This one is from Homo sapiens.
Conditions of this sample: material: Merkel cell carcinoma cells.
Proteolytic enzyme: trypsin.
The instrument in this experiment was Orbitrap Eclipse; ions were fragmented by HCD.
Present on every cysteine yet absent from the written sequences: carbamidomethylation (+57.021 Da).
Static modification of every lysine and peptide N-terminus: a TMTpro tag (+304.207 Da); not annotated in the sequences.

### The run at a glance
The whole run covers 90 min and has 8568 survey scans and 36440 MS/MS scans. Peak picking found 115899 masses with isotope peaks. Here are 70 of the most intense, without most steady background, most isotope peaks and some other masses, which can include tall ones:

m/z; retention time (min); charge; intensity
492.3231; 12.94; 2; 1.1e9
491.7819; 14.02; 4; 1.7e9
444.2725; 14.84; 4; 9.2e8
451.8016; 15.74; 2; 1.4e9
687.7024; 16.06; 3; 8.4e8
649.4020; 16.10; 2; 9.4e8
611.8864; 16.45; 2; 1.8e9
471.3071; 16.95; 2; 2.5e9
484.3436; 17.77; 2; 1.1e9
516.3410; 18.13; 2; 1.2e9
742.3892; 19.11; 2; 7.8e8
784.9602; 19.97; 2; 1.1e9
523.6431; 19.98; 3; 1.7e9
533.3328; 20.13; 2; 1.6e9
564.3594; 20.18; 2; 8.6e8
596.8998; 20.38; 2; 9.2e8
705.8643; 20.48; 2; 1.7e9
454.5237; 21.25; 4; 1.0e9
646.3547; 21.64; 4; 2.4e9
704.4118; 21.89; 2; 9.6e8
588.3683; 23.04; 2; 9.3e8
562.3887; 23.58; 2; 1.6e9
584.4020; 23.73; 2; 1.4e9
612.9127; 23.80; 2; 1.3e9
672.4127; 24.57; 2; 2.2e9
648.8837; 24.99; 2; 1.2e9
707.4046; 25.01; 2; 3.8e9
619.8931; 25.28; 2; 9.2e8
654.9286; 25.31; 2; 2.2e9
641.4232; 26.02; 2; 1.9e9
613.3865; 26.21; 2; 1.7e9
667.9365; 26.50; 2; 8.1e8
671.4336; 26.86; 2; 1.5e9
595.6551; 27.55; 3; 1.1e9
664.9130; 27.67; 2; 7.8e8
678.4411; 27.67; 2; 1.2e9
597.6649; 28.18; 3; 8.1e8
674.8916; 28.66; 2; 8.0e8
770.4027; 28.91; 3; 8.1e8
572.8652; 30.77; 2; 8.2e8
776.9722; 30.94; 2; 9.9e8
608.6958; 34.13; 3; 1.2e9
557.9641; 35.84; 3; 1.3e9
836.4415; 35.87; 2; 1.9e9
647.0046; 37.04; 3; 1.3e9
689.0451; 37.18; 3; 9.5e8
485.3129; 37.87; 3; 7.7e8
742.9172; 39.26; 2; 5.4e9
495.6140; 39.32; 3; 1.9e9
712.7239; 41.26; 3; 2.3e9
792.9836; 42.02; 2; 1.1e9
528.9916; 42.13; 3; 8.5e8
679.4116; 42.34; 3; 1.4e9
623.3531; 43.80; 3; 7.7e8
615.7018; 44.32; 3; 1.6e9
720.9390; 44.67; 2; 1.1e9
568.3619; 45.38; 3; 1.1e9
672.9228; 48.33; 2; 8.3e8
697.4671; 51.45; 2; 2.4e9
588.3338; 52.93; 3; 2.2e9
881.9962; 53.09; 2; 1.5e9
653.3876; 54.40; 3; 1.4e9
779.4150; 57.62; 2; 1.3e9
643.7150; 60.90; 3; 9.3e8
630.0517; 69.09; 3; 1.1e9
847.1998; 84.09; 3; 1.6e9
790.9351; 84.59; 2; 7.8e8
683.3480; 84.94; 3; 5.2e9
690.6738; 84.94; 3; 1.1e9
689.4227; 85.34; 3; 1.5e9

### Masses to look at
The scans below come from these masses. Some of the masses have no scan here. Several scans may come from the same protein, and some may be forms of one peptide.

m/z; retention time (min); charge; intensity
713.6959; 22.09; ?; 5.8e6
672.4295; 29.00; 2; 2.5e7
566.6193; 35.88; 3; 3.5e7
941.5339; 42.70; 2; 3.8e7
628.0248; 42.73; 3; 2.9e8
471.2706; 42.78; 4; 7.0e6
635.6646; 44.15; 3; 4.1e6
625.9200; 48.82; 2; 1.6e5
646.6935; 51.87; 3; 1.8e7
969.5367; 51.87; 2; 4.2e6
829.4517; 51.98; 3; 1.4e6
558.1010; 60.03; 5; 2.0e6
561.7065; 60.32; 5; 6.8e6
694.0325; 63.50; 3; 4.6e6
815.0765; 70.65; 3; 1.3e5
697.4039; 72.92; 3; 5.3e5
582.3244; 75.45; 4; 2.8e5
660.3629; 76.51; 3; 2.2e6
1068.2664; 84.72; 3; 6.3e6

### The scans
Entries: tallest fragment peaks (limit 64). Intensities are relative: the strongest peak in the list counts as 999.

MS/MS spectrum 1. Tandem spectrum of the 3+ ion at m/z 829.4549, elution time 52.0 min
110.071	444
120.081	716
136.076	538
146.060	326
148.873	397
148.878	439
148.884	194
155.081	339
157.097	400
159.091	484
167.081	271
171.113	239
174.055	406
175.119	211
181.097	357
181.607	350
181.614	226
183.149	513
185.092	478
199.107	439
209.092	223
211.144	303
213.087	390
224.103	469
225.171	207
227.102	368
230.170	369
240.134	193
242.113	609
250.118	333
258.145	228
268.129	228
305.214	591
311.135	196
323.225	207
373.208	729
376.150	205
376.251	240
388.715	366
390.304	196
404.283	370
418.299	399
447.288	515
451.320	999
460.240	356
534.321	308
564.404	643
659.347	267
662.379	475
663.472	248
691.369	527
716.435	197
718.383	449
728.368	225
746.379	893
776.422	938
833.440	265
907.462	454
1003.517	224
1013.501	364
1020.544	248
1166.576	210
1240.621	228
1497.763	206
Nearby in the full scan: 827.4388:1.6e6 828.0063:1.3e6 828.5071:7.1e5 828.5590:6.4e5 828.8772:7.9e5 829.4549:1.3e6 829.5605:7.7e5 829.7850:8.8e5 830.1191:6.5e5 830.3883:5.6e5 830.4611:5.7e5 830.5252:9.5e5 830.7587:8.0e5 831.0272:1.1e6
Explained peaks: 120.081 = F immonium; 224.103 = int SPG-H2O; 242.113 = int SPG; 305.214 = intact tag; 376.251 = b(1); 447.288 = b(2); 451.320 = y(1); 534.321 = b(3); 564.404 = y(2); 662.379 = b(4); 663.472 = y(3); 776.422 = b(5); 907.462 = b(6); 1003.517 = b(7)-NH3; 1020.544 = b(7)
Matches:
* AASQNMIFPSPGSCAVLK 0.99

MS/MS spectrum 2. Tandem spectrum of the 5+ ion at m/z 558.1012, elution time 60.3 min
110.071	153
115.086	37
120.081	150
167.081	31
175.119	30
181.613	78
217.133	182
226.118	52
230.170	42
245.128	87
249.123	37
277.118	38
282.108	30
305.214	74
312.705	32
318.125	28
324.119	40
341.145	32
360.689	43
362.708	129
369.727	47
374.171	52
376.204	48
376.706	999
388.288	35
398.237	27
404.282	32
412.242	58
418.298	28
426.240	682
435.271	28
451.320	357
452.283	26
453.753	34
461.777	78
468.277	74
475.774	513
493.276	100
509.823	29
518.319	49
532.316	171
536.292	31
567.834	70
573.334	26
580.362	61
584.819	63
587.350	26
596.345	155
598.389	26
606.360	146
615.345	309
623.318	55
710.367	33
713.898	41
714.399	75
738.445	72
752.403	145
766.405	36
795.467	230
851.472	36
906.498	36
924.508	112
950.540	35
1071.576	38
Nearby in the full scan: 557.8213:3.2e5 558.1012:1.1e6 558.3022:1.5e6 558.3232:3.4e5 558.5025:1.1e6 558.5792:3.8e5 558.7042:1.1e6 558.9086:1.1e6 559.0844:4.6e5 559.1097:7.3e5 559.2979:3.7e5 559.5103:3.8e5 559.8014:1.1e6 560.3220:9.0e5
Explained peaks: 110.071 = H immonium; 120.081 = F immonium; 217.133 = int PF-CO; 226.118 = int PQ; 245.128 = int PF; 249.123 = int FE-CO; 277.118 = int FE; 305.214 = intact tag; 341.145 = int PQD; 369.727 = y(4)^2; 374.171 = int PFE; 376.706 = b(3)^2; 398.237 = y(5)^2; 426.240 = b(4)^2; 451.320 = y(1); 453.753 = y(6)-H2O^2; 468.277 = b(1); 475.774 = b(5)^2; 532.316 = b(6)^2; 536.292 = y(7)^2; 567.834 = b(7)^2; 584.819 = y(8)^2; 587.350 = a(2); 596.345 = b(8)^2; 598.389 = y(2); 615.345 = b(2); 738.445 = y(4); 752.403 = b(3); 795.467 = y(5); 851.472 = b(4); 906.498 = y(6)-H2O; 924.508 = y(6); 950.540 = b(5); 1071.576 = y(7)
Matches:
* YFHVVIAGPQDSPFEGGT[Dehydrated]FK 0.85
* something unlisted 0.15

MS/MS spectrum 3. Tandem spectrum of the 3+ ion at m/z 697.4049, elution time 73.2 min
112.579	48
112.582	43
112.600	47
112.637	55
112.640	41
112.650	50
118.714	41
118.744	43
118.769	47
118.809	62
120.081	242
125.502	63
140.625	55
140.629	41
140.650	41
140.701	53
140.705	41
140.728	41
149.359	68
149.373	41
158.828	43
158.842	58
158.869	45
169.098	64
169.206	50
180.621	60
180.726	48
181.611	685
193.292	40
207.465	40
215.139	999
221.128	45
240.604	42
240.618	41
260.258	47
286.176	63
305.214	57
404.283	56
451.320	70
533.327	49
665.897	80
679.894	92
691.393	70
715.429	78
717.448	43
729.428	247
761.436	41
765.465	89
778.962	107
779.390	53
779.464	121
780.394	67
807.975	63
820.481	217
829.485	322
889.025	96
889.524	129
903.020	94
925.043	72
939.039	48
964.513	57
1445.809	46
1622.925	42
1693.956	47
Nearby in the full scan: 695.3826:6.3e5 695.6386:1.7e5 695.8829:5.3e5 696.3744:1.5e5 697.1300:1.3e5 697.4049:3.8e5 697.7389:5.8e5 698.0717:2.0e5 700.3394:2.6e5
Explained peaks: 120.081 = F immonium; 169.098 = int AP; 215.139 = y(2); 286.176 = y(3); 305.214 = intact tag; 404.283 = b(1); 533.327 = b(2); 679.894 = b(10)^2; 691.393 = b(4); 729.428 = b(11)^2; 778.962 = b(12)^2; 779.464 = b(12)^2 isotope; 820.481 = b(13)-H2O^2; 829.485 = b(13)^2; 903.020 = b(14)^2
Matches:
* VETGILRPGMVVTFAPV 0.99

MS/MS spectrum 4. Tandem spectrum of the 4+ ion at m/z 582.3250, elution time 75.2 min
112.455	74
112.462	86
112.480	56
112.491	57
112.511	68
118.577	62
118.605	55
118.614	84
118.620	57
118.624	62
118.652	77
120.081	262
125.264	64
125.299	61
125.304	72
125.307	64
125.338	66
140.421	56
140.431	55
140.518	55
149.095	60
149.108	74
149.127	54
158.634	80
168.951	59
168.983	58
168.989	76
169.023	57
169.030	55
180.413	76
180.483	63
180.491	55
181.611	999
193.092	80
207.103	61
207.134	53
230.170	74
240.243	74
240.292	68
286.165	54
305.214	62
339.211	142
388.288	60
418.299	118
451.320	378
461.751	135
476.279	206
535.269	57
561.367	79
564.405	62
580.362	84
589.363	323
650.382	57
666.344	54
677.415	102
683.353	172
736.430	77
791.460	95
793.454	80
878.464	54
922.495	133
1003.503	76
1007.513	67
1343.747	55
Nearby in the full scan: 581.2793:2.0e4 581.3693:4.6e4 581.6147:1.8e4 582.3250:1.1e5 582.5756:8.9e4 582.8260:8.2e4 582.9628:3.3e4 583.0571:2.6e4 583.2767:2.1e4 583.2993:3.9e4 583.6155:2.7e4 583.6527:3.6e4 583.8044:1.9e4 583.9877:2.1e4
Explained peaks: 120.081 = F immonium; 305.214 = intact tag; 339.211 = y(3)^2; 451.320 = y(1); 476.279 = b(2); 561.367 = a(3); 580.362 = y(2); 589.363 = b(3); 677.415 = y(3); 736.430 = b(4); 791.460 = y(5); 793.454 = b(5); 922.495 = b(6)
Matches:
* GNLFGEMAQLAVGGPEK 0.99

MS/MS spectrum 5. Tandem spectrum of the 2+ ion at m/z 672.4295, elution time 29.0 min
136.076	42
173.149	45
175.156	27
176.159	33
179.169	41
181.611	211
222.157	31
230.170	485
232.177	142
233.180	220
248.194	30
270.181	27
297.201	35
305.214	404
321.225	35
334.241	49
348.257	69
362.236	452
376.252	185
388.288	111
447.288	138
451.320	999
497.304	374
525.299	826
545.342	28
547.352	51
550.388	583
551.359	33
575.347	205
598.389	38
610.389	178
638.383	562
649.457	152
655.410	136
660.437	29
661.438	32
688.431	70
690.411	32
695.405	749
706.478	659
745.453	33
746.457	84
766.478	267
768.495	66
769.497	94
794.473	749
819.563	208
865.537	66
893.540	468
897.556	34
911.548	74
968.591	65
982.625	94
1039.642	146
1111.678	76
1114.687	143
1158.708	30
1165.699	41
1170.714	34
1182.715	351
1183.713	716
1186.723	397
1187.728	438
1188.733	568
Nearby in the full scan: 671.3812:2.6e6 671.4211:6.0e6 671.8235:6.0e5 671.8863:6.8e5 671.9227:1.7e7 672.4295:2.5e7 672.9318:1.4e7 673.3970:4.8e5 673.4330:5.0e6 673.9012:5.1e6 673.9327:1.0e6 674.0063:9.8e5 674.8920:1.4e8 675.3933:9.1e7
Explained peaks: 136.076 = Y immonium; 270.181 = int IGV; 305.214 = intact tag; 334.241 = a(1); 362.236 = b(1); 451.320 = y(1); 497.304 = a(2); 525.299 = b(2); 550.388 = y(2); 610.389 = a(3); 638.383 = b(3); 649.457 = y(3); 695.405 = b(4); 706.478 = y(4); 766.478 = a(5); 794.473 = b(5); 819.563 = y(5); 893.540 = b(6); 982.625 = y(6)
Matches:
* GYIGVVK 0.99

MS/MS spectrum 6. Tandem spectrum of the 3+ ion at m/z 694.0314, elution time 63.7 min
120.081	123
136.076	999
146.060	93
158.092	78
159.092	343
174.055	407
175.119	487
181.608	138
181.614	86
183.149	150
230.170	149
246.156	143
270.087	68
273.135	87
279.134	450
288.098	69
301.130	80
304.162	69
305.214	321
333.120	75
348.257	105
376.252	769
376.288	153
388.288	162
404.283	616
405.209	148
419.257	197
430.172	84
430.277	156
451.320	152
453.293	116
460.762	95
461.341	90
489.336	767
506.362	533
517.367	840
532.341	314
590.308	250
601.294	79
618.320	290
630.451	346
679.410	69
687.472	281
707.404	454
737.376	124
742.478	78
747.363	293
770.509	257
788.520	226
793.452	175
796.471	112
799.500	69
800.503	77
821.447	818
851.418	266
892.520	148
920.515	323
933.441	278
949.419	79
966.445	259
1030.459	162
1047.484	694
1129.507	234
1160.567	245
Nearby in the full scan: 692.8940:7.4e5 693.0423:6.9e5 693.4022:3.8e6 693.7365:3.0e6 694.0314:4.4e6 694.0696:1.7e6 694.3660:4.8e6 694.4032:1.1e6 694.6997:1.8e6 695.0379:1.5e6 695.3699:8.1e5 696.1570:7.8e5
Explained peaks: 120.081 = F immonium; 136.076 = Y immonium; 158.092 = y(1)-NH3; 175.119 = y(1); 246.156 = y(2); 305.214 = intact tag; 376.288 = a(1); 404.283 = b(1); 430.277 = y(4); 517.367 = b(2); 590.308 = y(5); 630.451 = b(3); 687.472 = b(4); 737.376 = y(6); 770.509 = b(5)-H2O; 788.520 = b(5); 851.418 = y(7); 949.419 = y(8)-NH3; 966.445 = y(8); 1129.507 = y(9)
Matches:
* VLIGTYYDNFCAIAR 0.99

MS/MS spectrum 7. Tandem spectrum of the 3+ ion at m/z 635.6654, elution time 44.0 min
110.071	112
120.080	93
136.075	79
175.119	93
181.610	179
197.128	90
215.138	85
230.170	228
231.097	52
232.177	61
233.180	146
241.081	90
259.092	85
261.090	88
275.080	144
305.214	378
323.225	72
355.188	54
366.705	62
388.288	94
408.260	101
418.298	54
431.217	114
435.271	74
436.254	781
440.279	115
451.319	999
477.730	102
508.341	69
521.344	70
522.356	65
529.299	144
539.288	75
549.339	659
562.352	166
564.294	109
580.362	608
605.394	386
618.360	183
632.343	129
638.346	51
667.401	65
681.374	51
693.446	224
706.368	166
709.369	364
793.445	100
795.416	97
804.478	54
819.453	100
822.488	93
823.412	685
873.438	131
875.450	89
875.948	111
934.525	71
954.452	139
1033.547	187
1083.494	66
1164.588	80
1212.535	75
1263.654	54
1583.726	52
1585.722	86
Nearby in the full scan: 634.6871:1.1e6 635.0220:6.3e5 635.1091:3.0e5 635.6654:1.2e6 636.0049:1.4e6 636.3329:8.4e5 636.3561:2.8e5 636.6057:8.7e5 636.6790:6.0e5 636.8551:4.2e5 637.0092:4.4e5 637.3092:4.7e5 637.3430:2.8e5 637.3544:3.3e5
Explained peaks: 231.097 = int EE-CO; 241.081 = int EE-H2O; 259.092 = int EE; 261.090 = int ME; 275.080 = int CN; 305.214 = intact tag; 408.260 = a(1); 436.254 = b(1); 451.319 = y(1); 521.344 = a(2); 549.339 = b(2); 562.352 = y(2)-H2O; 580.362 = y(2); 681.374 = a(3); 693.446 = y(3); 709.369 = b(3); 795.416 = a(4); 804.478 = y(4)-H2O; 822.488 = y(4); 823.412 = b(4); 954.452 = b(5); 1083.494 = b(6); 1212.535 = b(7)
Matches:
* MICNMEELEK 0.99

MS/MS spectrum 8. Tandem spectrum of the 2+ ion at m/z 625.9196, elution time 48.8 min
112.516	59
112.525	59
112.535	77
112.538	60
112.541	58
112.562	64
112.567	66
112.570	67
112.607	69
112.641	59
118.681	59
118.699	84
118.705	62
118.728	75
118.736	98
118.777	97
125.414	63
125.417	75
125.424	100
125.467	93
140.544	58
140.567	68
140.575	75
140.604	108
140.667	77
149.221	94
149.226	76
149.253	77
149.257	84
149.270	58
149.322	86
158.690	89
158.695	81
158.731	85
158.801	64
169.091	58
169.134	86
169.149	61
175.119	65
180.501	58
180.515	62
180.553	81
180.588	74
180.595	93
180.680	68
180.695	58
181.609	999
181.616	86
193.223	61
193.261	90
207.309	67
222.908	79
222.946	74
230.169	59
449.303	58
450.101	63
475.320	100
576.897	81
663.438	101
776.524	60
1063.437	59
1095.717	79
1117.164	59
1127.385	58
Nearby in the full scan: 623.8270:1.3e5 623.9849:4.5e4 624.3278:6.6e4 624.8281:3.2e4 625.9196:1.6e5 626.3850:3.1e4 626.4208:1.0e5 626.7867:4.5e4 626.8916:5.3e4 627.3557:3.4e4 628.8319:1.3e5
Explained peaks: none made
Matches: no confident match

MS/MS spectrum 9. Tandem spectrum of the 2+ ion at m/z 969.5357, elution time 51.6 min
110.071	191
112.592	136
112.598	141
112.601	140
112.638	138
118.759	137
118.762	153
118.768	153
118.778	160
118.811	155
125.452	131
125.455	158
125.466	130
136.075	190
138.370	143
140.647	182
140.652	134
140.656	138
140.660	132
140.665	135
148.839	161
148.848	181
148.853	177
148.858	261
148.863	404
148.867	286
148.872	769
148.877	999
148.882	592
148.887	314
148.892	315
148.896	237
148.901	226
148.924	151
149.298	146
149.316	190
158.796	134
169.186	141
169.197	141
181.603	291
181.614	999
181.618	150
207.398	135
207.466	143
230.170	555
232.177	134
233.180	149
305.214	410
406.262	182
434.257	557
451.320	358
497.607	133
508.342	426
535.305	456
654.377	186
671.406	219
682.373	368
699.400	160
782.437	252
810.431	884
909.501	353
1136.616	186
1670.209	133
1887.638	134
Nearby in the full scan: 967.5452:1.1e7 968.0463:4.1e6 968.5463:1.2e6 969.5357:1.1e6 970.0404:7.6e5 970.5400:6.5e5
Explained peaks: 136.075 = Y immonium; 305.214 = intact tag; 406.262 = a(1); 434.257 = b(1); 451.320 = y(1); 508.342 = y(2); 535.305 = b(2); 654.377 = a(3); 671.406 = y(3); 682.373 = b(3); 782.437 = a(4); 810.431 = b(4); 909.501 = b(5)
Matches:
* ETFQVLNMYGK 0.99

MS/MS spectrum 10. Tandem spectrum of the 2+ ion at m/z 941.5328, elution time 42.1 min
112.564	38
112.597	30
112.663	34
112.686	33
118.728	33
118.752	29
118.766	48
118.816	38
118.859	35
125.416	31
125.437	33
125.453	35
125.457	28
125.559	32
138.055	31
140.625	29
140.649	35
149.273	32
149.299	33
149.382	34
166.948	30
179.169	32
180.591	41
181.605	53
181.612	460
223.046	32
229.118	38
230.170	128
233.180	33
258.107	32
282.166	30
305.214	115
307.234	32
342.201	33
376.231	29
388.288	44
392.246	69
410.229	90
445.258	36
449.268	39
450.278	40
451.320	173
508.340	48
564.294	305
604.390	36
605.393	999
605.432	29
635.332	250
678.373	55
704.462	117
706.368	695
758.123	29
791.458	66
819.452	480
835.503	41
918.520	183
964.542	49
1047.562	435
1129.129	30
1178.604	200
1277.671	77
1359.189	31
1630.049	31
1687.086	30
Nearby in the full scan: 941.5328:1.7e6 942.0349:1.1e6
Explained peaks: 229.118 = int VE; 258.107 = int DAA; 305.214 = intact tag; 342.201 = int IVE; 392.246 = b(1); 449.268 = b(2); 451.320 = y(1); 508.340 = y(2); 564.294 = b(3); 605.393 = y(3); 635.332 = b(4); 678.373 = a(5); 704.462 = y(4); 706.368 = b(5); 791.458 = a(6); 819.452 = b(6); 835.503 = y(5); 918.520 = b(7); 964.542 = y(6); 1047.562 = b(8); 1178.604 = b(9); 1277.671 = b(10)
Matches:
* SGDAAIVEMVPGK 0.99

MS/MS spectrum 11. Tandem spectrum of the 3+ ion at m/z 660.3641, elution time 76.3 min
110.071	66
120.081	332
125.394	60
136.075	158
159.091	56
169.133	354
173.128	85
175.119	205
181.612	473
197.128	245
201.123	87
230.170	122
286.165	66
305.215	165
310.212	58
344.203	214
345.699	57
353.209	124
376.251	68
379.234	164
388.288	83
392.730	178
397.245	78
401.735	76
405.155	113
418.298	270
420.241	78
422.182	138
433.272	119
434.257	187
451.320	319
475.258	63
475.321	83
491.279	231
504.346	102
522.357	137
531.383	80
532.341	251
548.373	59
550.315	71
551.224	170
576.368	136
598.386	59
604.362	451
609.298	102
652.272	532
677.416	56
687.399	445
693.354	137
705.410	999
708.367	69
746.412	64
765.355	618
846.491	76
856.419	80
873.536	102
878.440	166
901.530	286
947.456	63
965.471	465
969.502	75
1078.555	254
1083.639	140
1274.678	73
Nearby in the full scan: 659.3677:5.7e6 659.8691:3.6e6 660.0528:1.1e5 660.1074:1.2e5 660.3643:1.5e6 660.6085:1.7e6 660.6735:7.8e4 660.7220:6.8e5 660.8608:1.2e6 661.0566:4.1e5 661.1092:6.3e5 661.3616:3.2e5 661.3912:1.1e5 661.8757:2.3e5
Explained peaks: 169.133 = int PV-CO; 173.128 = int LS-CO; 175.119 = y(1); 197.128 = int PV; 201.123 = int LS; 305.215 = intact tag; 310.212 = int PVL; 397.245 = int PVLS; 405.155 = y(3)-NH3; 422.182 = y(3); 434.257 = b(1); 491.279 = b(2); 551.224 = y(4); 576.368 = a(3); 604.362 = b(3); 652.272 = y(5); 677.416 = a(4); 687.399 = b(4)-H2O; 705.410 = b(4); 765.355 = y(6); 873.536 = a(6); 878.440 = y(7); 901.530 = b(6); 947.456 = y(8)-H2O; 965.471 = y(8); 1078.555 = y(9); 1083.639 = b(8)-H2O; 1274.678 = y(11)
Matches:
* EGLTPVLSLLTECSR 0.99

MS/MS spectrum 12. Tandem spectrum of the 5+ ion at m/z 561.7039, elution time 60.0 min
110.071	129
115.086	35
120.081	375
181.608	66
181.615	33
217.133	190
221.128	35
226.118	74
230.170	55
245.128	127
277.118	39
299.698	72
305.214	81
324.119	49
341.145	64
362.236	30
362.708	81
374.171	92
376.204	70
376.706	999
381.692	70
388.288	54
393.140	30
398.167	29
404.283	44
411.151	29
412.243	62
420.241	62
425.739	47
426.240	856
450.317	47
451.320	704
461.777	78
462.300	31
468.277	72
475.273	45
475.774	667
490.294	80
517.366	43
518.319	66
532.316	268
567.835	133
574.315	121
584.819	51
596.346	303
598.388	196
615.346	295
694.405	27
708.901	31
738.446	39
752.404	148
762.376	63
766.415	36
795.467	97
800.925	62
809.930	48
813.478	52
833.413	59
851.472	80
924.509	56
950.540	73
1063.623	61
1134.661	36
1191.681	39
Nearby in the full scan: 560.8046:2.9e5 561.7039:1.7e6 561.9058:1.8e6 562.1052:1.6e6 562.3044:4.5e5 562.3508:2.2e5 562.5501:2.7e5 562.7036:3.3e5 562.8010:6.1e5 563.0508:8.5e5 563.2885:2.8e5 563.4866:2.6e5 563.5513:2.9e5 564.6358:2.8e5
Against scan 2, this peptide measures about 18.01 Da heavier. Shared peaks include scan 2's b(4)^2, b(5), b(5)^2, b(6)^2, b(7)^2, b(8)^2, y(1) and y(2). Moved by the same mass: scan 2's y(5) to 813.478.
Explained peaks: 110.071 = H immonium; 120.081 = F immonium; 217.133 = int PF-CO; 226.118 = int PQ; 245.128 = int PF; 277.118 = int FE; 299.698 = y(2)^2; 305.214 = intact tag; 341.145 = int PQD; 374.171 = int PFE; 376.706 = b(3)^2; 398.167 = int GPQD; 426.240 = b(4)^2; 451.320 = y(1); 468.277 = b(1); 475.774 = b(5)^2; 532.316 = b(6)^2; 567.835 = b(7)^2; 584.819 = y(8)-H2O^2; 596.346 = b(8)^2; 598.388 = y(2); 615.346 = b(2); 708.901 = b(10)^2; 738.446 = y(4)-H2O; 752.404 = b(3); 766.415 = b(11)^2; 795.467 = y(5)-H2O; 800.925 = b(12)-H2O^2; 809.930 = b(12)^2; 813.478 = y(5); 851.472 = b(4); 924.509 = y(6)-H2O; 950.540 = b(5); 1063.623 = b(6); 1134.661 = b(7); 1191.681 = b(8)
Matches:
* YFHVVIAGPQDSPFEGGTFK 0.99

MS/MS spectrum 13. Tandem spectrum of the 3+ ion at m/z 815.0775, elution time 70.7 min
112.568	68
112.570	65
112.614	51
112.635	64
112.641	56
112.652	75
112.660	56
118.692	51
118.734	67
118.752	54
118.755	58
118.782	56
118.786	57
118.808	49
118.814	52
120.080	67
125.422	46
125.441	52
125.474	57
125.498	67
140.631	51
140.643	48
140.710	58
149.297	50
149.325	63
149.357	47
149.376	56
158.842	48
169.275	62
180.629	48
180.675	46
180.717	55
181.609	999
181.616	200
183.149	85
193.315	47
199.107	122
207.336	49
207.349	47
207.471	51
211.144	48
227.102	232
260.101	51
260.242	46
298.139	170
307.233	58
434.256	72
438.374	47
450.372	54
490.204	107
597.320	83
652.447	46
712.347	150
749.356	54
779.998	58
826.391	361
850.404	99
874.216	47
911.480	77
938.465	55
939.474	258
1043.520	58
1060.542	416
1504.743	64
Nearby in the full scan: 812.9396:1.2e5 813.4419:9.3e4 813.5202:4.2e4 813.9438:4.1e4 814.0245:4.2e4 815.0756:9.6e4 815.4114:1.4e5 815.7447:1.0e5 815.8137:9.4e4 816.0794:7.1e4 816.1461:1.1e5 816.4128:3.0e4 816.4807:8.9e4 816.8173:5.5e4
Explained peaks: none made
Matches: unidentified

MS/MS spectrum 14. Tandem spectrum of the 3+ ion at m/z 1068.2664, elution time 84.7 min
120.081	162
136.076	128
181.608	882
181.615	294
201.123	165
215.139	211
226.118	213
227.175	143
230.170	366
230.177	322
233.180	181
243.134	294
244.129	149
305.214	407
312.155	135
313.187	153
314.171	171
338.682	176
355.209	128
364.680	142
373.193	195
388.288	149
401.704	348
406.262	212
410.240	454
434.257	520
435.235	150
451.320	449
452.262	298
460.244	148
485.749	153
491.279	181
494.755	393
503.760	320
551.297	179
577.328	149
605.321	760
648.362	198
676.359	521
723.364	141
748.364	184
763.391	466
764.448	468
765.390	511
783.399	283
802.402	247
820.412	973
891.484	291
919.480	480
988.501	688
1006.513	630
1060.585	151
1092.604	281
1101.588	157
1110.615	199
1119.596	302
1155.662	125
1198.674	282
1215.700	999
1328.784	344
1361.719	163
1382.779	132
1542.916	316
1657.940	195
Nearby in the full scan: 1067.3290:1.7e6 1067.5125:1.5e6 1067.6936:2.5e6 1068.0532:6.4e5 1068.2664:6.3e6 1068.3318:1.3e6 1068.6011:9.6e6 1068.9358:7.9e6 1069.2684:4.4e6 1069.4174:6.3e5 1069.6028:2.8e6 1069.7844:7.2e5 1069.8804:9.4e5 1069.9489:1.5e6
Explained peaks: 201.123 = int SL; 215.139 = int TI; 226.118 = int SGV-H2O; 227.175 = int LL; 243.134 = int LE; 244.129 = int SGV; 305.214 = intact tag; 314.171 = int LEA; 355.209 = int PTR; 406.262 = a(1); 434.257 = b(1); 451.320 = y(1); 452.262 = y(5)-NH3^2; 491.279 = b(2); 577.328 = a(3); 605.321 = b(3); 648.362 = a(4); 676.359 = b(4); 763.391 = b(5); 764.448 = y(4); 802.402 = b(6)-H2O; 820.412 = b(6); 891.484 = a(7); 919.480 = b(7); 988.501 = b(8)-H2O; 1006.513 = b(8); 1101.588 = b(9)-H2O; 1119.596 = b(9); 1198.674 = y(8)-NH3; 1215.700 = y(8); 1328.784 = y(9); 1361.719 = b(11); 1542.916 = y(11); 1657.940 = y(12)
Matches:
* EGNASGVSLLEALDTILPPTRPTDK 0.99

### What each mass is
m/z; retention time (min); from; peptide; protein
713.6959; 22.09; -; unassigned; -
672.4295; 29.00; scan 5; GYIGVVK; SUPT5H
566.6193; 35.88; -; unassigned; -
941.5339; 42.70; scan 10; SGDAAIVEMVPGK; EEF1A2
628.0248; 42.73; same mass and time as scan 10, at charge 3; SGDAAIVEMVPGK; EEF1A2
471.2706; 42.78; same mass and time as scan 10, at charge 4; SGDAAIVEMVPGK; EEF1A2
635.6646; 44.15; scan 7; MICNMEELEK; IPO9
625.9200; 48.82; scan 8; unassigned; -
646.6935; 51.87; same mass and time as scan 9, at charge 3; ETFQVLNMYGK; SUPT5H
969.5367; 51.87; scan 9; ETFQVLNMYGK; SUPT5H
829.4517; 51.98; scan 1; AASQNMIFPSPGSCAVLK; MYCBP2
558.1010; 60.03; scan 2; YFHVVIAGPQDSPFEGGT[Dehydrated]FK; UBE2N
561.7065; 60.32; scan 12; YFHVVIAGPQDSPFEGGTFK; UBE2N
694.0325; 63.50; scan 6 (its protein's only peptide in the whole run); VLIGTYYDNFCAIAR; EZH2 (rests on one peptide)
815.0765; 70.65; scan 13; unassigned; -
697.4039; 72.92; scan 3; VETGILRPGMVVTFAPV; EEF1A2
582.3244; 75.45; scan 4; GNLFGEMAQLAVGGPEK; MYCBP2
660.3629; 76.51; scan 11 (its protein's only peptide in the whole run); EGLTPVLSLLTECSR; RIC8B (rests on one peptide)
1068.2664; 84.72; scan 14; EGNASGVSLLEALDTILPPTRPTDK; EEF1A2

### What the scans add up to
- Scans 1 and 4: 2 peptides of E3 ubiquitin-protein ligase MYCBP2 (MYCBP2, O75592). These scans cover residues 3177-3194 and 3221-3237 of its 4678 residues.
- Scans 3, 10 and 14: 3 peptides of Elongation factor 1-alpha 2 (EEF1A2, Q05639). These scans cover residues 220-244, 267-283 and 396-408 of its 463 residues.
- Scans 5 and 9: 2 peptides of Transcription elongation factor SPT5 (SUPT5H, O00267). These scans cover residues 556-566 and 719-725 of its 1087 residues.